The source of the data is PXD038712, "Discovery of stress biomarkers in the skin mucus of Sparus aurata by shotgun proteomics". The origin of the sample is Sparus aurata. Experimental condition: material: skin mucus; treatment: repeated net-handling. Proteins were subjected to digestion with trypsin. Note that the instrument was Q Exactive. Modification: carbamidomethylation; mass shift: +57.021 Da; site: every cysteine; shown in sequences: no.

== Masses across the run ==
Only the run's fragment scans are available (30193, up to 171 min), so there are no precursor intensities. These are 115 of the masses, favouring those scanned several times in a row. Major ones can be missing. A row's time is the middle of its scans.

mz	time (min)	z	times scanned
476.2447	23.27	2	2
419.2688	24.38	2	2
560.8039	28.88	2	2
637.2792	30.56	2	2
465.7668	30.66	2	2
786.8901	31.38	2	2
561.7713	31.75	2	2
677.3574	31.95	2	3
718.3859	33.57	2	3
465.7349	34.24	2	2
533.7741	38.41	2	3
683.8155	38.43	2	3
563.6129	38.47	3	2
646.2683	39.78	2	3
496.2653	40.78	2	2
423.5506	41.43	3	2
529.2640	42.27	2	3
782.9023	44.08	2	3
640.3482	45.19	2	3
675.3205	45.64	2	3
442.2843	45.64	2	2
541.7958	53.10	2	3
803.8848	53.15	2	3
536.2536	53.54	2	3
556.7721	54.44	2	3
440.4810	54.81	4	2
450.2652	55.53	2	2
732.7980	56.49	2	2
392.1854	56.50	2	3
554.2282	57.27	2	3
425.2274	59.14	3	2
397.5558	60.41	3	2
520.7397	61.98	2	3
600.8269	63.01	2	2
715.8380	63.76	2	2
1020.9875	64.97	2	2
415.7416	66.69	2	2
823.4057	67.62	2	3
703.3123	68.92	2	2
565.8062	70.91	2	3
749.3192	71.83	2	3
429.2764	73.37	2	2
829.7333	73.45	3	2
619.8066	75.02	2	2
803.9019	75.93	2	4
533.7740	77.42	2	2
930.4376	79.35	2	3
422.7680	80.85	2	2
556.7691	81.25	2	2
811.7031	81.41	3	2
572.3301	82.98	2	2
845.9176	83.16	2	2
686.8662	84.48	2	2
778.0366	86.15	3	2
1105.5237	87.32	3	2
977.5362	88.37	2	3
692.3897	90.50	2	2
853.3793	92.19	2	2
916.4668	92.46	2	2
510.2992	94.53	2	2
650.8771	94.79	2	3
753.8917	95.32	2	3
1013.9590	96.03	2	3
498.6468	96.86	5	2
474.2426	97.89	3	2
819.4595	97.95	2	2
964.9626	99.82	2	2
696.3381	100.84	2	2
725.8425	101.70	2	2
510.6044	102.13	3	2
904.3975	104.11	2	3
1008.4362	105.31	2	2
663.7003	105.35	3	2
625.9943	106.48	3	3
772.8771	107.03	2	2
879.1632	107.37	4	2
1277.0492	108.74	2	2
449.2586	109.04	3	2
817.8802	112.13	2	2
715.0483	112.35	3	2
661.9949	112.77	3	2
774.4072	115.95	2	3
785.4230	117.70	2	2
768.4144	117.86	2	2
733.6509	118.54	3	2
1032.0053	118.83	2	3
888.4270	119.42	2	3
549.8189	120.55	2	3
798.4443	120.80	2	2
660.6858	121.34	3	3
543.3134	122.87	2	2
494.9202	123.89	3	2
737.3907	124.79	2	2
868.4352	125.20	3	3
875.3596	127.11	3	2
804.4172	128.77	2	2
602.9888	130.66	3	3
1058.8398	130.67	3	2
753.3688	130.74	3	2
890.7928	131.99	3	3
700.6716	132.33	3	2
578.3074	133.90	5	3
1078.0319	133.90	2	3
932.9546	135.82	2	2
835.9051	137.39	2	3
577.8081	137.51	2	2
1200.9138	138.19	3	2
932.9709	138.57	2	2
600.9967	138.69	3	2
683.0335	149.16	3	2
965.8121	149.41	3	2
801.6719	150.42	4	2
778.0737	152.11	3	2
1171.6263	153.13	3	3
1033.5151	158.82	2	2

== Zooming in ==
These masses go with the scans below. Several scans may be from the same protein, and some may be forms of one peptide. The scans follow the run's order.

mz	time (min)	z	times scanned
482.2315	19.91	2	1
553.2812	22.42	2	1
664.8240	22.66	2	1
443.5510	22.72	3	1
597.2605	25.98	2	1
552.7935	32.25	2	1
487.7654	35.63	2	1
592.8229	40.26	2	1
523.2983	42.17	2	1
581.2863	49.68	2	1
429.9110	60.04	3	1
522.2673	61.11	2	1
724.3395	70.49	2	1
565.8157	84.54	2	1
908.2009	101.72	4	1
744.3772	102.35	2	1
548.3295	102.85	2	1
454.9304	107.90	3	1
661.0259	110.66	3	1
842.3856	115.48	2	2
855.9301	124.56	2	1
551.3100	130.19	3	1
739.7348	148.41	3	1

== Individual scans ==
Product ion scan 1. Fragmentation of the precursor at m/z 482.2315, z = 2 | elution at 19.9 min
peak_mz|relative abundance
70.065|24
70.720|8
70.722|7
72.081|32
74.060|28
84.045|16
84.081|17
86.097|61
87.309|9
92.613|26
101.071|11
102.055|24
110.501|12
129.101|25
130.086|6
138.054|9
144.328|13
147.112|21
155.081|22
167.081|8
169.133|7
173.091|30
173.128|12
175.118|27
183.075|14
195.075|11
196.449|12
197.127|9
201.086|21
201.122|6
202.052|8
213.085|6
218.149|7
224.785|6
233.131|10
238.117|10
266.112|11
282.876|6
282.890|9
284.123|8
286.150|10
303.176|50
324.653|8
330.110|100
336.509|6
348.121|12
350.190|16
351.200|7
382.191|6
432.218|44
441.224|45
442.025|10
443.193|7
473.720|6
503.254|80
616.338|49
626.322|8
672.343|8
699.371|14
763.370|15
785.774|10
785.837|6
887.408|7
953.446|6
Peak annotations:
y1 175.12
y2 303.18
y3 432.22
y4 503.25
y5 616.34
y6 763.37
y6²⁺ 382.19
b2 201.09
b3 348.12
y2-NH3 286.15
y6-CH4SO 699.37
y6-CH4SO²⁺ 350.19
b2-H2O 183.08
b3-CH4SO 284.12
b3-H2O 330.11
b4-H2O 443.19
a1 102.06
a2 173.09
precursor-NH3²⁺ 473.72
Imm-E-H2O 84.05
Imm-L/I 86.10
Imm-Q 101.07
Interpretation: EAM[+15.9949]LAEQR
Assignment confidence: high
Protein: Translocated promoter region, nuclear basket protein (TPR, A0A671VJL2)

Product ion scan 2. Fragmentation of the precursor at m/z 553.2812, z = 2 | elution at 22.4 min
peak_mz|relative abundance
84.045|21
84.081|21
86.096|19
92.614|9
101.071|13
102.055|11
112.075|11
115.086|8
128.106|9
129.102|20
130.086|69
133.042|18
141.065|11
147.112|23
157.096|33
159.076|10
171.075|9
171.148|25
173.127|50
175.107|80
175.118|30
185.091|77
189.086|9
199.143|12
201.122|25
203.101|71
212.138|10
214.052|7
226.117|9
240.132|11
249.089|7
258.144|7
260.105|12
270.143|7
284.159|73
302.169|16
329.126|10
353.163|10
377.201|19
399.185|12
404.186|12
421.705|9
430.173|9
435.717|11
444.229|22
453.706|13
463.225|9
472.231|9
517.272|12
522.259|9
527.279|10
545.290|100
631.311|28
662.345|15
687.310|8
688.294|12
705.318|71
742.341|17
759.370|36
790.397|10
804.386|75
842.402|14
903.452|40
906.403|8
Peak annotations:
y1 147.11
y3 377.20
y5 545.29
y6 705.32
y6²⁺ 353.16
y7 804.39
y8 903.45
b2 203.10
b3 302.17
y1-H2O 129.10
y1-NH3 130.09
y2-H2O 258.14
y5-H2O 527.28
y6-H2O 687.31
y6-NH3 688.29
b2-H2O 185.09
b3-H2O 284.16
a2 175.11
int VV-CO 171.15
int VV 199.14
int VC 260.11
int PAT 270.14
int CPA 329.13
int PATE 399.19
int CPAT 430.17
Imm-E-H2O 84.05
Imm-K-NH3 84.08
Imm-E 102.06
Imm-C(cam) 133.04
Interpretation: TTVVCPATEK
Assignment confidence: high
Protein: m7GpppX diphosphatase (DCPS, A0A671Y491)
Probably co-isolated: VTM[+15.9949]QNLNDR (2+), giving y1 175.12, b2 201.12, y3 404.19, y4 517.27, y5 631.31, y6 759.37, y7 906.40

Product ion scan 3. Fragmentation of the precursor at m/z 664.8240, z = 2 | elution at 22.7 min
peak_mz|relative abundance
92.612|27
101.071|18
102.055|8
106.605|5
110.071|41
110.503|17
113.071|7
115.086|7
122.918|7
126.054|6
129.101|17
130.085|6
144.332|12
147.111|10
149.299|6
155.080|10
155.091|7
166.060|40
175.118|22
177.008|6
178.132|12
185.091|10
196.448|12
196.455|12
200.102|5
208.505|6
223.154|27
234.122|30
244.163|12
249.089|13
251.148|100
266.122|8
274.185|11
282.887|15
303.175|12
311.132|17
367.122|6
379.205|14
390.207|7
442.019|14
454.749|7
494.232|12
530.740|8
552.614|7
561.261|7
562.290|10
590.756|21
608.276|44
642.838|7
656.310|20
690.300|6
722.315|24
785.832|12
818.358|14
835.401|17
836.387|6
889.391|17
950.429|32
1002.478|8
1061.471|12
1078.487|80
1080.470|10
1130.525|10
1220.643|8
Peak annotations:
y1 175.12
y2 303.18
y3 390.21
y5 562.29
y6 722.32
y7 835.40
y8 950.43
y9 1078.49
y10²⁺ 608.28
b2 251.15
b3 379.21
b4 494.23
y9-H2O²⁺ 530.74
a2 223.15
precursor-NH3²⁺ 656.31
int HQ 266.12
Imm-Q 101.07
Imm-H 110.07
Interpretation: LHQDICTASQR
Assignment confidence: high
Protein: Oxysterol-binding protein (LOC115575913, A0A671TYZ2)

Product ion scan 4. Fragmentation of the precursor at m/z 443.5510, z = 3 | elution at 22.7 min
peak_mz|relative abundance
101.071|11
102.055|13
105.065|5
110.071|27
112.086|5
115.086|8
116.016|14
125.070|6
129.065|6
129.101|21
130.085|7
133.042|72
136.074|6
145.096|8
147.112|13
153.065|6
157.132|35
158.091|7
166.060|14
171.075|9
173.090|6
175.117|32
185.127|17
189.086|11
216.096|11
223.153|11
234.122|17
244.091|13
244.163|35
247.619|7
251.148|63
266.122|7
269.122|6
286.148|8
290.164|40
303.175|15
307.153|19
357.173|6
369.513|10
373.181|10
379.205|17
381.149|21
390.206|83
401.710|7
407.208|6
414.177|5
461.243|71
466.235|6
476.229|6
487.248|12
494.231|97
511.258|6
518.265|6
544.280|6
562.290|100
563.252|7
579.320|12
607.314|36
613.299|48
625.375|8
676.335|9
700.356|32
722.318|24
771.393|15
Same neutral mass as scan 3, at another charge and at about the same time. Shared peaks include scan 3's b2, b3, b4, y1, y2, y3, y5 and y6.
Peak annotations:
y1 175.12
y2 303.18
y3 390.21
y4 461.24
y5 562.29
y6 722.32
b2 251.15
b3 379.21
b4 494.23
b4²⁺ 247.62
b5 607.31
y1-NH3 158.09
y2-NH3 286.15
y3-NH3 373.18
y5-H2O 544.28
a2 223.15
a4 466.24
a5 579.32
int TA-CO 145.10
int TA 173.09
int SQ 216.10
int QD 244.09
int HQ 266.12
int QDI 357.17
int HQD 381.15
Imm-Q 101.07
Imm-H 110.07
Imm-R-NH3 112.09
Imm-C(cam) 133.04
Interpretation: LHQDICTASQR
Assignment confidence: high
Protein: Oxysterol-binding protein (LOC115575913, A0A671TYZ2)

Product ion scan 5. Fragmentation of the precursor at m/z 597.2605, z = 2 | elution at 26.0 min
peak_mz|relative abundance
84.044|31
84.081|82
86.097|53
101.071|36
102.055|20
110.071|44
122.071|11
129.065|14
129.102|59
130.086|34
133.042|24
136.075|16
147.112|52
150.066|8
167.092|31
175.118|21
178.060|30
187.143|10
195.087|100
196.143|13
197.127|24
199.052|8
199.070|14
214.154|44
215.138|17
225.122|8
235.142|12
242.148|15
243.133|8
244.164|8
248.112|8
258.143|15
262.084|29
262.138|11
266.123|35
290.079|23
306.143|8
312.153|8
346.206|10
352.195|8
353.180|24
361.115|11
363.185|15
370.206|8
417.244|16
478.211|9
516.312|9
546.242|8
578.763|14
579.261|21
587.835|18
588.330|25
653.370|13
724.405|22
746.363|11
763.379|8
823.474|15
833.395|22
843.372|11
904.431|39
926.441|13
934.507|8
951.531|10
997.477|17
Peak annotations:
y1 175.12
y6 746.36
y7 833.40
y8 904.43
b2 290.08
b3 361.12
a1 133.04
a2 262.08
Imm-E-H2O 84.04
Imm-L/I 86.10
Imm-E 102.06
Interpretation: CEASEEEALR
Assignment confidence: fairly high
Protein: Translocated promoter region, nuclear basket protein (TPR, A0A671VJL2)
Probably co-isolated: QIQVAHVAAQK (2+), giving y1 147.11, b2 242.15, y3 346.21, b3 370.21, y4 417.24, y5 516.31, y6 653.37, y7 724.41, y8 823.47, y9 951.53

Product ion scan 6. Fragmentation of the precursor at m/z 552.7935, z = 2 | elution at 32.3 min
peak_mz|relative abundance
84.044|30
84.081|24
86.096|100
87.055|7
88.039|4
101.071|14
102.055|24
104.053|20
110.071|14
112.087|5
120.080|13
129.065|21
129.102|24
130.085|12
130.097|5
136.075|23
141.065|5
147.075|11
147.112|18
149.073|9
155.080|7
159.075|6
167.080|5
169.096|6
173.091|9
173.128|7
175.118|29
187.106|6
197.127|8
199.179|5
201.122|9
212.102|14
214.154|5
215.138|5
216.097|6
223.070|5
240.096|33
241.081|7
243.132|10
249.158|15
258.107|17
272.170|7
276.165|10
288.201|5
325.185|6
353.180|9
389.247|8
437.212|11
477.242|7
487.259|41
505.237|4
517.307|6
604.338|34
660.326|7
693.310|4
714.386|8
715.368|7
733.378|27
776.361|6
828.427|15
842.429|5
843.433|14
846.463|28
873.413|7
Peak annotations:
y1 175.12
y5 487.26
y7 714.39
y8 828.43
b4 505.24
b6 715.37
b8 843.43
a2 249.16
a4 477.24
int AGS 216.10
int NIP 325.19
Imm-L/I 86.10
Imm-N 87.06
Imm-R-NH3 112.09
Imm-Y 136.08
Interpretation: IYNNIPAGSR
Assignment confidence: fairly high
Protein: ATP-dependent clpX-like chaperone, mitochondrial (CLPX, A0A671V6I4)
Probably co-isolated: EQLESQITR (2+), giving b2 258.11, y2 276.17, y3 389.25, y4 517.31, y5 604.34, y6 733.38, y7 846.46

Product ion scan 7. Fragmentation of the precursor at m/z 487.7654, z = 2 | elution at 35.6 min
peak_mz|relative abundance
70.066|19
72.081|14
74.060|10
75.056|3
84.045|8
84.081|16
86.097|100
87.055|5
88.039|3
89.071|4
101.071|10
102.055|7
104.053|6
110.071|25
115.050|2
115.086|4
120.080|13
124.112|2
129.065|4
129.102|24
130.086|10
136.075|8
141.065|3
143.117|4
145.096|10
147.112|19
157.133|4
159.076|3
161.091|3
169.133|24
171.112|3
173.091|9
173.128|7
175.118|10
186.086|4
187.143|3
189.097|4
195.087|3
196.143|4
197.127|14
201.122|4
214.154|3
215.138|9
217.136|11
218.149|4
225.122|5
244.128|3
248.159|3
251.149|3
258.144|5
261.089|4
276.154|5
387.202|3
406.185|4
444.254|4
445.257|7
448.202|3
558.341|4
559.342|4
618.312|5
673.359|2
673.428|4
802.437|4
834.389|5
Peak annotations:
y1 175.12
y5 618.31
y7 802.44
b2 173.09
b3 244.13
a1 74.06
a2 145.10
Imm-E-H2O 84.05
Imm-L/I 86.10
Imm-N 87.06
Imm-E 102.06
Interpretation: TAALNSLER
Assignment confidence: fairly high
Protein: Translocated promoter region, nuclear basket protein (TPR, A0A671VJL2)

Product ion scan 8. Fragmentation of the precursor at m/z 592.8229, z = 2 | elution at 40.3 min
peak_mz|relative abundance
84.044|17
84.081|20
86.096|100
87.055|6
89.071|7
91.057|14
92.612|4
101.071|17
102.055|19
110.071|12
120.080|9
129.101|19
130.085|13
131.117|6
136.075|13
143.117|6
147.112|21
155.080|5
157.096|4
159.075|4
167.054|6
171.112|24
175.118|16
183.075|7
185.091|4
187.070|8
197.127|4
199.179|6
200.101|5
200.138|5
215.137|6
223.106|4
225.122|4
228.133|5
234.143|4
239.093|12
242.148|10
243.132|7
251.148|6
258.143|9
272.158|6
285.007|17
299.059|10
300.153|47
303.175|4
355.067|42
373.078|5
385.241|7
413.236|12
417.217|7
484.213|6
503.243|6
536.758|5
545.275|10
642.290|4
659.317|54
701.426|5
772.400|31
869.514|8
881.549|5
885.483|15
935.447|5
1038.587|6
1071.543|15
Peak annotations:
y1 175.12
y2 303.18
y3 417.22
y4 545.28
y5 659.32
y6 772.40
y7 885.48
y9 1071.54
b2 171.11
b3 300.15
b4 413.24
y5-NH3 642.29
a2 143.12
a3 272.16
a4 385.24
int GE-CO 159.08
int GE 187.07
int IN-CO 200.14
int EL-CO 215.14
int EL-H2O 225.12
int IN 228.13
int EL 243.13
Imm-E-H2O 84.04
Imm-L/I 86.10
Imm-N 87.06
Imm-Q 101.07
Imm-E 102.06
Interpretation: IGELINQNQR
Assignment confidence: high
Protein: peptidylprolyl isomerase (FKBP15, A0A671YV90)

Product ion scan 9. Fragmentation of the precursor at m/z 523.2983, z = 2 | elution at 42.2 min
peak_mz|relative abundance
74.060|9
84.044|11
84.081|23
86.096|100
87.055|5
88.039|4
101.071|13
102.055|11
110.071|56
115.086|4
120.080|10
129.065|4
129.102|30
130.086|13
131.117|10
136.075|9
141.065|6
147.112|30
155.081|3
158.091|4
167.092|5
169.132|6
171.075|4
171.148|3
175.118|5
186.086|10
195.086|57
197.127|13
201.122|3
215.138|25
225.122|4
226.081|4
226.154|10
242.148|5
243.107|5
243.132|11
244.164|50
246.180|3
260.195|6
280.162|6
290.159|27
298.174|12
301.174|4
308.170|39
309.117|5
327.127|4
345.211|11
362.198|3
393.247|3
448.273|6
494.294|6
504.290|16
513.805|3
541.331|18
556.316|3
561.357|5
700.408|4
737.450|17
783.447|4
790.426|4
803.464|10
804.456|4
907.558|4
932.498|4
Peak annotations:
y1 147.11
y2 260.20
y4 448.27
y5 561.36
y6²⁺ 345.21
y7 803.46
y8 932.50
b2 243.13
y1-H2O 129.10
y1-NH3 130.09
b2-H2O 225.12
a2 215.14
Imm-T 74.06
Imm-E-H2O 84.04
Imm-K-NH3 84.08
Imm-L/I 86.10
Imm-N 87.06
Imm-Q 101.07
Imm-E 102.06
Interpretation: LENQLSTLK
Assignment confidence: high
Protein: Translocated promoter region, nuclear basket protein (TPR, A0A671VJL2)
Probably co-isolated: HGIPVPVTPK (2+), giving b2 195.09, y2 244.16, b3 308.17, b5 504.29, y5 541.33, b7 700.41, y7 737.45, y9 907.56

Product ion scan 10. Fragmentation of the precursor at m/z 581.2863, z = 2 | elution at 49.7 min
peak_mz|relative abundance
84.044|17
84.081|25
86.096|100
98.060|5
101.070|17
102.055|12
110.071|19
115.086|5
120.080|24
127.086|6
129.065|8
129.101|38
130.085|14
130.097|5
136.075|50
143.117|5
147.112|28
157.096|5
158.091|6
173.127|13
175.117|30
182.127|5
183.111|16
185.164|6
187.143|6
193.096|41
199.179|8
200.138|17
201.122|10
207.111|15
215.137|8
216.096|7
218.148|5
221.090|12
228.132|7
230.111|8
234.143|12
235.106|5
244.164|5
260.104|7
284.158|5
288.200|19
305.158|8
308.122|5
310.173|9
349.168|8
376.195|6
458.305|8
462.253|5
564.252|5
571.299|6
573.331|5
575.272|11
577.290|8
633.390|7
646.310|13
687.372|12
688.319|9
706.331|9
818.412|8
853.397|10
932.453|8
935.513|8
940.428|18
Peak annotations:
y1 175.12
y2 288.20
y4 458.31
y5 573.33
y6 687.37
y7 818.41
y8 932.45
b2 129.07
b3 230.11
y1-NH3 158.09
a2 101.07
Imm-L/I 86.10
Interpretation: GATNMNDGLLR
Assignment confidence: high
Protein: Inter-alpha-trypsin inhibitor heavy chain H3 (ITIH3, A0A671VBP1)

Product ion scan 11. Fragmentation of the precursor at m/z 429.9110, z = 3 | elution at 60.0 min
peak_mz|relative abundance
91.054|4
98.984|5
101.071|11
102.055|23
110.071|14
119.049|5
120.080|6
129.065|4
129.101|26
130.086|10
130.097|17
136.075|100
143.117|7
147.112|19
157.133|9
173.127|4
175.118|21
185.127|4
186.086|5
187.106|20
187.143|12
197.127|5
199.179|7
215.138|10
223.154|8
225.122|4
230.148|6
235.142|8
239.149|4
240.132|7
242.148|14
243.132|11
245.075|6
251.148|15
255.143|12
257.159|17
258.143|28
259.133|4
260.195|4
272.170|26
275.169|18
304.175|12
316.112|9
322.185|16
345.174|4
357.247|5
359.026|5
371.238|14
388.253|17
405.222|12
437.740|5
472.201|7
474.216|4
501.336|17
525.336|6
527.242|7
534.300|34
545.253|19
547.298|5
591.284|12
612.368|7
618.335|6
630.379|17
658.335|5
Peak annotations:
y1 147.11
y2 275.17
y3 388.25
y4 501.34
y5 630.38
b2 230.15
b3 345.17
b4 474.22
b5 545.25
b6 658.34
y1-H2O 129.10
y1-NH3 130.09
y2-H2O 257.16
y2-NH3 258.14
y5-H2O 612.37
b5-H2O 527.24
int DEA 316.11
Imm-Q 101.07
Imm-E 102.06
Interpretation: TKDEALELIQK
Assignment confidence: high
Protein: Peptidyl-prolyl cis-trans isomerase (PIN1, A0A671U947)
Probably co-isolated: HLAPDGYYVPR (3+), giving y1 175.12, b2 251.15, y2 272.17, b3 322.19, y3 371.24, y4 534.30, b6 591.28

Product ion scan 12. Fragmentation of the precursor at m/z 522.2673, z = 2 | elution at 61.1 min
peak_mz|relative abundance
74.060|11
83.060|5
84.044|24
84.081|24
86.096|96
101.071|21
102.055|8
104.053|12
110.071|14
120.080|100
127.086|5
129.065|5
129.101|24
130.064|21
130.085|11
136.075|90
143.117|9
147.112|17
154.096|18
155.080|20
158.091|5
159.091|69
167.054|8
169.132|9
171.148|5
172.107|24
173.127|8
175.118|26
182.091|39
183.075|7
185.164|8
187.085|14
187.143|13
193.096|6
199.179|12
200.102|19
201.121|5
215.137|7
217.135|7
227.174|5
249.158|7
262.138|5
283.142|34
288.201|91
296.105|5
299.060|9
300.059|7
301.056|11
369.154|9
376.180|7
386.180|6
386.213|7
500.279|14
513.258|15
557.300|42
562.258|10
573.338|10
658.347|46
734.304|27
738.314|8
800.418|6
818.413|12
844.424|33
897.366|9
Peak annotations:
y1 175.12
y2 288.20
y4 500.28
y5 557.30
y6 658.35
y7 844.42
b2 200.10
b3 386.18
y1-NH3 158.09
b2-H2O 182.09
b2-NH3 183.08
b3-NH3 369.15
b7-H2O 738.31
a1 101.07
a2 172.11
precursor-H2O²⁺ 513.26
int GP-CO 127.09
int GP 155.08
Imm-T 74.06
Imm-Q-NH3 84.04
Imm-L/I 86.10
Imm-W 159.09
Interpretation: QAWTGPDLR
Assignment confidence: high
Protein: Oxysterol-binding protein (LOC115575913, A0A671TYZ2)
Probably co-isolated: FYGDWNDK (2+), giving y1 147.11, y2 262.14, y3 376.18, y4 562.26, y6 734.30, y7 897.37

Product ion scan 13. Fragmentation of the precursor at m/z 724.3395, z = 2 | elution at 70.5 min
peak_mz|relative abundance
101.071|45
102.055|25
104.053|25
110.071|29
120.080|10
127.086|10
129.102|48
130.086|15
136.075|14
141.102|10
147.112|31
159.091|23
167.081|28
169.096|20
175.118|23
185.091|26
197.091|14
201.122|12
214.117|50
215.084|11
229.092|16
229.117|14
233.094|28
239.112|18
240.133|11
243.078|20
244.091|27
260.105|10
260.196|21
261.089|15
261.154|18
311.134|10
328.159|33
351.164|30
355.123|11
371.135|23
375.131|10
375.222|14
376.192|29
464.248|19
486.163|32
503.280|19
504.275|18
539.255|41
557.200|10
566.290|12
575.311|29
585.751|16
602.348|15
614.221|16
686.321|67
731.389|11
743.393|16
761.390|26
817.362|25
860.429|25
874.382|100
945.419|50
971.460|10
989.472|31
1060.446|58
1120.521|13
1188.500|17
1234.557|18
Peak annotations:
y1 147.11
y2 260.20
y3 375.22
y4 503.28
y5 602.35
y6 731.39
y7 860.43
y8 989.47
y9 1120.52
y10 1234.56
b2 214.12
b3 328.16
y1-H2O 129.10
y1-NH3 130.09
y8-H2O 971.46
b2-NH3 197.09
b3-NH3 311.13
int NME 375.13
Imm-Q 101.07
Imm-E 102.06
Imm-M 104.05
Interpretation: VNNMEEEVQDLK
Assignment confidence: high
Protein: peptidylprolyl isomerase (FKBP15, A0A671YV90)
Probably co-isolated: EMQDAGMFYSNR (2+), giving y1 175.12, b2 261.09, y3 376.19, y4 539.26, y5 686.32, y6 817.36, y7 874.38, y8 945.42, y9 1060.45, y10 1188.50

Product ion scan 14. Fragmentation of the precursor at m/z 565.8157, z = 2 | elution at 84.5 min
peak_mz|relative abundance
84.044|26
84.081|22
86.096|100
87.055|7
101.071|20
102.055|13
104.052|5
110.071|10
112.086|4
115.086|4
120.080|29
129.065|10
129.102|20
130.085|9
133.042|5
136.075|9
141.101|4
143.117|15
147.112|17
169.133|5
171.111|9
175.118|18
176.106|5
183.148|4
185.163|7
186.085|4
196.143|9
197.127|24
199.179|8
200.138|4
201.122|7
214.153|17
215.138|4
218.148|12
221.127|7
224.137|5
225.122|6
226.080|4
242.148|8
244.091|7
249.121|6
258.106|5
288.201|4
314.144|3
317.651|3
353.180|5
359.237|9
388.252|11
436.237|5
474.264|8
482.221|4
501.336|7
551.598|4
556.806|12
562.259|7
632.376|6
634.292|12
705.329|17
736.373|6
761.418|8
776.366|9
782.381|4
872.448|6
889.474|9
Peak annotations:
y1 147.11
y2 218.15
y4 388.25
y5 501.34
y6 632.38
y7 761.42
y8 889.47
b2 242.15
y1-H2O 129.10
y1-NH3 130.09
y2-H2O 200.14
y2-NH3 201.12
y8-NH3 872.45
y8-H2O²⁺ 436.24
b2-H2O 224.14
b2-NH3 225.12
b3-NH3 353.18
b4-NH3 482.22
b7-H2O 782.38
a1 101.07
a2 214.15
precursor-H2O²⁺ 556.81
int LG-CO 143.12
int LG 171.11
int QE 258.11
Imm-E-H2O 84.04
Imm-K-NH3 84.08
Imm-L/I 86.10
Imm-E 102.06
Imm-M 104.05
Interpretation: QIQEMLGLAK
Assignment confidence: high
Protein: Protein transport protein SEC23 (SEC23B, A0A671TXD4)

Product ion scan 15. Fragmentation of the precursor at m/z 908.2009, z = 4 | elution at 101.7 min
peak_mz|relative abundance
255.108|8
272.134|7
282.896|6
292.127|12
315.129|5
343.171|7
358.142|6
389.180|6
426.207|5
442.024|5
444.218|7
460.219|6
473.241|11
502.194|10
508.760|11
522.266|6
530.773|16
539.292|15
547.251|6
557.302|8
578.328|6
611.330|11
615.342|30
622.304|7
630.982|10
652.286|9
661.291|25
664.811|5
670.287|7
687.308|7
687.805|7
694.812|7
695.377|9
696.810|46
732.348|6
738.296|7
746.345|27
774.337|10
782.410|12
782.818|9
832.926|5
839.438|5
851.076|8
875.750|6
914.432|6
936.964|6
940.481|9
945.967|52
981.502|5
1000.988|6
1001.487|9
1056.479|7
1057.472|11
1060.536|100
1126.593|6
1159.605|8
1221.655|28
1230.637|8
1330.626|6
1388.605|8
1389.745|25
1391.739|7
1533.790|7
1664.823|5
Peak annotations:
y6 615.34
y8 839.44
y9 940.48
y12 1221.66
y12²⁺ 611.33
y14 1389.75
y14²⁺ 695.38
y16 1533.79
y17 1664.82
y17²⁺ 832.93
y19²⁺ 945.97
y19³⁺ 630.98
b2 272.13
b3 343.17
b4 444.22
b5 557.30
b7 782.41
b8²⁺ 473.24
b9²⁺ 508.76
y19-H2O²⁺ 936.96
y20-H2O²⁺ 1000.99
y20-NH3²⁺ 1001.49
b2-NH3 255.11
b4-H2O 426.21
b5-H2O 539.29
b12-H2O²⁺ 622.30
b13-H2O 1330.63
int QY 292.13
int PEM 358.14
int PQY 389.18
int PQYA 460.22
int PEMGS 502.19
int PQYAS 547.25
Interpretation: N[+0.9840]RATLPQYASSASVYQPEMGSPAPAITSHPGVTNK via the M+1 peak
Assignment confidence: fairly high
Protein: Oxysterol-binding protein (LOC115575913, A0A671TYZ2)

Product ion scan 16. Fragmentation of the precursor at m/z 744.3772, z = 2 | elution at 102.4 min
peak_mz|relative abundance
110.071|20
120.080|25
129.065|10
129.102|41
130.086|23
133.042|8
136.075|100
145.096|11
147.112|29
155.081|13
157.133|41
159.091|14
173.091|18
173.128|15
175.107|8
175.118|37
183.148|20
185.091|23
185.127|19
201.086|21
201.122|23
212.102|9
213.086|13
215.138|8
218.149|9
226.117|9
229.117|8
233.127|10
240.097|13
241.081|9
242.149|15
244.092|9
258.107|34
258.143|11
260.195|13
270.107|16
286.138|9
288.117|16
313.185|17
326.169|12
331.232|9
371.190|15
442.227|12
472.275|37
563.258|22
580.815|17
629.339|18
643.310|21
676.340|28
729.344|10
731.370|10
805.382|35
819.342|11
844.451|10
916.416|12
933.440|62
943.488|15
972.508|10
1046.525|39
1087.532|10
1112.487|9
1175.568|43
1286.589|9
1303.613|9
Peak annotations:
y1 175.12
y4 563.26
y5 676.34
y6 805.38
y7 933.44
y8 1046.53
y9 1175.57
y10 1303.61
b2 185.13
b3 313.19
b4 442.23
y7-NH3 916.42
y10-NH3 1286.59
y10-H2O²⁺ 643.31
a2 157.13
int LQE 371.19
Imm-C(cam) 133.04
Interpretation: ALQELQELCLDR
Assignment confidence: high
Protein: Si:ch73-173p19.1 (si:ch73-173p19.1, A0A671YFL1)

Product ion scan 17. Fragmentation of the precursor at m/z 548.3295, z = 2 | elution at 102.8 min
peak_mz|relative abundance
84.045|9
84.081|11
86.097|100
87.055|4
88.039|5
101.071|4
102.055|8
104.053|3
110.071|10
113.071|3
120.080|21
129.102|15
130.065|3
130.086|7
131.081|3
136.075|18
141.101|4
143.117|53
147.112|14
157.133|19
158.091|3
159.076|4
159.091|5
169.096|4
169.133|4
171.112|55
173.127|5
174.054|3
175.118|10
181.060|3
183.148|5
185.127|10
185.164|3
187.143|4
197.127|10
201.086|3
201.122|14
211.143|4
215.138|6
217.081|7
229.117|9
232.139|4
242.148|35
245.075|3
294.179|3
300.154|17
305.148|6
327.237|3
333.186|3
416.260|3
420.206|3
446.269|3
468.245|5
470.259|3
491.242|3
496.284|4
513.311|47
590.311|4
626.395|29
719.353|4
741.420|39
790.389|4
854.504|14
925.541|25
Peak annotations:
y1 175.12
y2 232.14
y4 416.26
y5 513.31
y6 626.40
y7 741.42
y8 854.50
y9 925.54
b2 171.11
b3 242.15
b5 470.26
y1-NH3 158.09
y5-NH3 496.28
a2 143.12
int PA-CO 141.10
int AI-CO 157.13
int PA 169.10
int LP-CO 183.15
int AI 185.13
int ID-CO 201.12
int LP 211.14
int ID 229.12
int AID 300.15
Imm-L/I 86.10
Imm-D 88.04
Interpretation: AVAIDLPALGR
Assignment confidence: high
Protein: Putative protein-lysine deacylase ABHD14B (ABHD14B, A0A671W9Q2)

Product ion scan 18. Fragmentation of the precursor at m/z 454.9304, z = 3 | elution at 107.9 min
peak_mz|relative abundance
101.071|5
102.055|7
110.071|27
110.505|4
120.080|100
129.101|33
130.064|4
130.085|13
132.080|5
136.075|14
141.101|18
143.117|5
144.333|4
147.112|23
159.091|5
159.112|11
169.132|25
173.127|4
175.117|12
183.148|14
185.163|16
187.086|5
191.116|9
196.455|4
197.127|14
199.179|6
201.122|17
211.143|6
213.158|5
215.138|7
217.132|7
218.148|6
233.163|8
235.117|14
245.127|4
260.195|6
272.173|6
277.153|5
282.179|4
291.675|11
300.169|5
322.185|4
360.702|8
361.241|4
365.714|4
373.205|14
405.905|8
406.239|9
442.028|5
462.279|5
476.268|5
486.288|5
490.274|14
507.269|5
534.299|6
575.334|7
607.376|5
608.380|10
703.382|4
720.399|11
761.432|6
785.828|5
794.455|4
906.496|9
Peak annotations:
y1 147.11
y3 373.21
y4 486.29
y6 720.40
y6²⁺ 360.70
y8 906.50
y11³⁺ 405.91
b2 245.13
y1-H2O 129.10
y1-NH3 130.09
a2 217.13
Imm-E 102.06
Imm-H 110.07
Imm-F 120.08
y11³⁺ M+1 406.24
Interpretation: FPVISVPHIPEK
Assignment confidence: low
Alternatives: FPVISVPHLPEK, low
The sequence fits with Ile and with Leu.
Protein: Sorting nexin (SNX18, A0A671XRZ9)

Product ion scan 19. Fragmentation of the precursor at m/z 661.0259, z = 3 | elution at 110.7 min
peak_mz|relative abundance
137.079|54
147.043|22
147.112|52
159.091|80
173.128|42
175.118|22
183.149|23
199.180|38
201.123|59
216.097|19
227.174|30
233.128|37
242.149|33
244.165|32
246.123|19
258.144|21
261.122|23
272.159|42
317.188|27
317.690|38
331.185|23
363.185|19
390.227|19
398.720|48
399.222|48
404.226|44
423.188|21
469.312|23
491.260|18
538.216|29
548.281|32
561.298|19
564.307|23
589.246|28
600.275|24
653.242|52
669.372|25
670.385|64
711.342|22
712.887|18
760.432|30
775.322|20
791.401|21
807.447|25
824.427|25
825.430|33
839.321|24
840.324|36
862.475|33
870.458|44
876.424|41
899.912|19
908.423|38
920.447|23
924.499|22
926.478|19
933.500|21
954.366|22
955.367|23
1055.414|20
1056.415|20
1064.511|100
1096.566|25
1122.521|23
Peak annotations:
y1 147.11
y3 363.19
y10²⁺ 564.31
y12²⁺ 669.37
y13²⁺ 712.89
y16²⁺ 870.46
b2 242.15
y2-H2O 258.14
Interpretation: LQSDISPLHQSLSVLSEK
Assignment confidence: fairly high
Protein: Translocated promoter region, nuclear basket protein (TPR, A0A671VJL2)

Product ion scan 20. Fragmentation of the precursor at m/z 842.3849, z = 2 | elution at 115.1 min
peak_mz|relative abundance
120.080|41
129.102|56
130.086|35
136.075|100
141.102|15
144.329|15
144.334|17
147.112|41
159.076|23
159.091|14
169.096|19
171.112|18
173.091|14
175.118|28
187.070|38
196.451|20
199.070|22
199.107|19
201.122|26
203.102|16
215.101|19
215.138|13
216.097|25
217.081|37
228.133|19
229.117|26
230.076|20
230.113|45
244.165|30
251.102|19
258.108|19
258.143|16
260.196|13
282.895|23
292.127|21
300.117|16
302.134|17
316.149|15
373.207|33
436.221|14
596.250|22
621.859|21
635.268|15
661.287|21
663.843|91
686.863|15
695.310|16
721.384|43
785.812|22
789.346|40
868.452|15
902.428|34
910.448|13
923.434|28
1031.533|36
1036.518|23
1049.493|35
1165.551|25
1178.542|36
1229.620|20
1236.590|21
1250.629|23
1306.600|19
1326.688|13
Peak annotations:
y1 175.12
y5 661.29
y6 789.35
y7 902.43
y8 1049.49
y9 1178.54
y10 1306.60
b2 215.10
b5 635.27
Imm-F 120.08
Imm-Y 136.08
Interpretation: [+42.0106]-ATYQEFIQQNEDR
Assignment confidence: high
Protein: Protein transport protein SEC23 (SEC23B, A0A671TXD4)
Probably co-isolated: TDTEAELDLVCSMAK (2+), giving y1 147.11, b2 217.08, y4 436.22, y5 596.25, y8 923.43, y9 1036.52, y10 1165.55, y11 1236.59

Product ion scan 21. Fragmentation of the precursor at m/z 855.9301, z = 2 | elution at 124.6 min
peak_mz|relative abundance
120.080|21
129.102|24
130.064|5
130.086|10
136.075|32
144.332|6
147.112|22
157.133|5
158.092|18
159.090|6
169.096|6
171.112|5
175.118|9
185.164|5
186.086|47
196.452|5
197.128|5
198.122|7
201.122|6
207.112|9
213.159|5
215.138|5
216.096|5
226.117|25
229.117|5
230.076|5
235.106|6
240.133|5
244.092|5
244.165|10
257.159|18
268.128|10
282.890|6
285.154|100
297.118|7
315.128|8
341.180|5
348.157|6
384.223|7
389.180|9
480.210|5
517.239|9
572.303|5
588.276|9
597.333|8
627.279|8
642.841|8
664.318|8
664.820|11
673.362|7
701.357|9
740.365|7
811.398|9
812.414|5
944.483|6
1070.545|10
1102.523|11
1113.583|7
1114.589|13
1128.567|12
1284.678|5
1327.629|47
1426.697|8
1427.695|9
Peak annotations:
y1 147.11
y4 480.21
y5 627.28
y6 740.37
y7 811.40
y9 1102.52
y11 1327.63
y11²⁺ 664.32
y12 1426.70
b2 186.09
b3 285.15
b4 384.22
y1-H2O 129.10
y1-NH3 130.09
b3-NH3 268.13
a2 158.09
a3 257.16
int AV 171.11
int VP 197.13
int PQ-CO 198.12
int FS-CO 207.11
int PQ 226.12
int FS 235.11
int PQY 389.18
int PQYQ 517.24
int PQYQA 588.28
int PQYQAL 701.36
Imm-F 120.08
Imm-Y 136.08
y11²⁺ M+1 664.82
y12 M+1 1427.70
Interpretation: NAVVPQYQALFSMDK
Assignment confidence: high
Protein: ATP-dependent clpX-like chaperone, mitochondrial (CLPX, A0A671V6I4)

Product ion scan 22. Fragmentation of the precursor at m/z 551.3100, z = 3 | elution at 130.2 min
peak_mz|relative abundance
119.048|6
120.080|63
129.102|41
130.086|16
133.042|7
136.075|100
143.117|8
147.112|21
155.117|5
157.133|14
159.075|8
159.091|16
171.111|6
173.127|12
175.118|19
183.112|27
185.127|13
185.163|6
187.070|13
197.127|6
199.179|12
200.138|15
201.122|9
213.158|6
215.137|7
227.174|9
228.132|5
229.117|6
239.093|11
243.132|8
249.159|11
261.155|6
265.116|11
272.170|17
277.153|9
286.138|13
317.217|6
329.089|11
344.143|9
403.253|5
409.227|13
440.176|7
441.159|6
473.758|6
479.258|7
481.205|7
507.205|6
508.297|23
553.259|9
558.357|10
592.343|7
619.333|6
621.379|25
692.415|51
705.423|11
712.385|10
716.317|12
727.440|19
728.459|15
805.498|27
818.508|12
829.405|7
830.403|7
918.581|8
Peak annotations:
y1 175.12
y2 272.17
y3 409.23
y4 508.30
y5 621.38
y6 692.42
y7 805.50
y7²⁺ 403.25
y8 918.58
b2 228.13
b4-H2O 440.18
b4-NH3 441.16
b5-H2O 553.26
b6-H2O 716.32
b7-H2O 829.41
a2 200.14
int DDL 344.14
int DDLY 507.21
Imm-Y 136.08
b7-H2O M+1 830.40
Interpretation: QVDDLYLIAIVHPR
Assignment confidence: high
Protein: m7GpppX diphosphatase (DCPS, A0A671Y491)

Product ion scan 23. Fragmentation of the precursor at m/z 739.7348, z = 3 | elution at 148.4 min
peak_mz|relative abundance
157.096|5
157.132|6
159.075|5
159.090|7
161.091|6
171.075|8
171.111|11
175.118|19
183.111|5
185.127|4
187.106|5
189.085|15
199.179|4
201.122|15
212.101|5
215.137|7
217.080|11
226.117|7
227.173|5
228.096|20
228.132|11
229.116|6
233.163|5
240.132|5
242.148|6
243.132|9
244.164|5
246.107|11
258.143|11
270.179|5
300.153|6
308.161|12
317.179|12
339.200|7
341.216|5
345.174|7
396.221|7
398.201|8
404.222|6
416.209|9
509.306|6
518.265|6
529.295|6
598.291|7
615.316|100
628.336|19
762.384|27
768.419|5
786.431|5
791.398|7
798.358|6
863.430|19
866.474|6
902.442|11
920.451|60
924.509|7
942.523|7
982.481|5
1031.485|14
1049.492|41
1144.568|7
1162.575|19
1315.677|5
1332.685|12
Peak annotations:
y1 175.12
y4 404.22
y5 518.27
y6 615.32
y6²⁺ 308.16
y7 762.38
y8 863.43
y9 920.45
y10 1049.49
y11 1162.58
y13 1332.69
b2 189.09
b3 246.11
b4 345.17
b5 416.21
b6 529.30
b9 786.43
b11 942.52
y6-NH3 598.29
y9-H2O 902.44
y10-H2O 1031.49
y11-H2O 1144.57
b2-H2O 171.08
b3-H2O 228.10
b5-H2O 398.20
b9-H2O 768.42
b11-H2O 924.51
a2 161.09
a4 317.18
int GV 157.10
int AL-CO 157.13
int TG 159.08
int VA 171.11
int LS-H2O 183.11
int AL 185.13
int SV 187.11
int LL-CO 199.18
int LS 201.12
int PN 212.10
int LE-CO 215.14
int LL 227.17
int GVA 228.13
int TGV-H2O 240.13
int LE 243.13
int TGV 258.14
int VAV 270.18
int LEG 300.15
int GVAL 341.22
Interpretation: STGVALSVAVGLLEGTFPNTGAR
Assignment confidence: high
Protein: Protein transport protein SEC23 (SEC23B, A0A671TXD4)

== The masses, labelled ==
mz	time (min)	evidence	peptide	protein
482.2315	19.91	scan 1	EAM[+15.9949]LAEQR	TPR
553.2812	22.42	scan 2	TTVVCPATEK	DCPS
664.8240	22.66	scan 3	LHQDICTASQR	Oxysterol-binding protein (A0A671TYZ2)
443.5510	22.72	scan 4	LHQDICTASQR	Oxysterol-binding protein (A0A671TYZ2)
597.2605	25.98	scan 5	CEASEEEALR	TPR
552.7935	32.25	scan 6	IYNNIPAGSR	CLPX
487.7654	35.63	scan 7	TAALNSLER	TPR
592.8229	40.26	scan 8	IGELINQNQR	FKBP15
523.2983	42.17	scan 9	LENQLSTLK	TPR
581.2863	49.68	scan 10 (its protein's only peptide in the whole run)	GATNMNDGLLR	ITIH3 (rests on one peptide)
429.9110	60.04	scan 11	TKDEALELIQK	PIN1
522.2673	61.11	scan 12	QAWTGPDLR	Oxysterol-binding protein (A0A671TYZ2)
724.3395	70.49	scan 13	VNNMEEEVQDLK	FKBP15
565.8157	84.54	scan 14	QIQEMLGLAK	SEC23B
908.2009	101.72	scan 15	N[+0.9840]RATLPQYASSASVYQPEMGSPAPAITSHPGVTNK via the M+1 peak	Oxysterol-binding protein (A0A671TYZ2)
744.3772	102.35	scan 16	ALQELQELCLDR	si:ch73-173p19.1
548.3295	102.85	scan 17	AVAIDLPALGR	ABHD14B
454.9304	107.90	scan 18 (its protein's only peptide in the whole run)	FPVISVPHIPEK (I or L uncertain)	SNX18 (rests on one peptide)
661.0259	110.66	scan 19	LQSDISPLHQSLSVLSEK	TPR
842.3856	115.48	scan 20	[+42.0106]-ATYQEFIQQNEDR	SEC23B
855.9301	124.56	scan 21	NAVVPQYQALFSMDK	CLPX
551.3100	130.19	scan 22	QVDDLYLIAIVHPR	DCPS
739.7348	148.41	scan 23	STGVALSVAVGLLEGTFPNTGAR	SEC23B

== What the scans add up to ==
- Scans 1, 5, 7, 9 and 19: 5 peptides of Translocated promoter region, nuclear basket protein (TPR, A0A671VJL2). These scans cover residues 225-233, 760-767, 1090-1098, 1176-1185 and 1262-1279 of its 2072 residues.
- Scans 2 and 22: 2 peptides of m7GpppX diphosphatase (DCPS, A0A671Y491). These scans cover residues 123-132 and 206-219 of its 331 residues.
- Scans 3, 4, 12 and 15: 3 peptides of Oxysterol-binding protein (LOC115575913, A0A671TYZ2). These scans cover residues 213-247, 373-383 and 404-412 of its 896 residues.
- Scans 6 and 21: 2 peptides of ATP-dependent clpX-like chaperone, mitochondrial (CLPX, A0A671V6I4). These scans cover residues 214-223 and 536-550 of its 646 residues.
- Scans 8 and 13: 2 peptides of peptidylprolyl isomerase (FKBP15, A0A671YV90). These scans cover residues 677-686 and 815-826 of its 1329 residues.
- Scans 14, 20 and 23: 3 peptides of Protein transport protein SEC23 (SEC23B, A0A671TXD4). These scans cover residues 2-14, 199-208 and 268-290 of its 770 residues.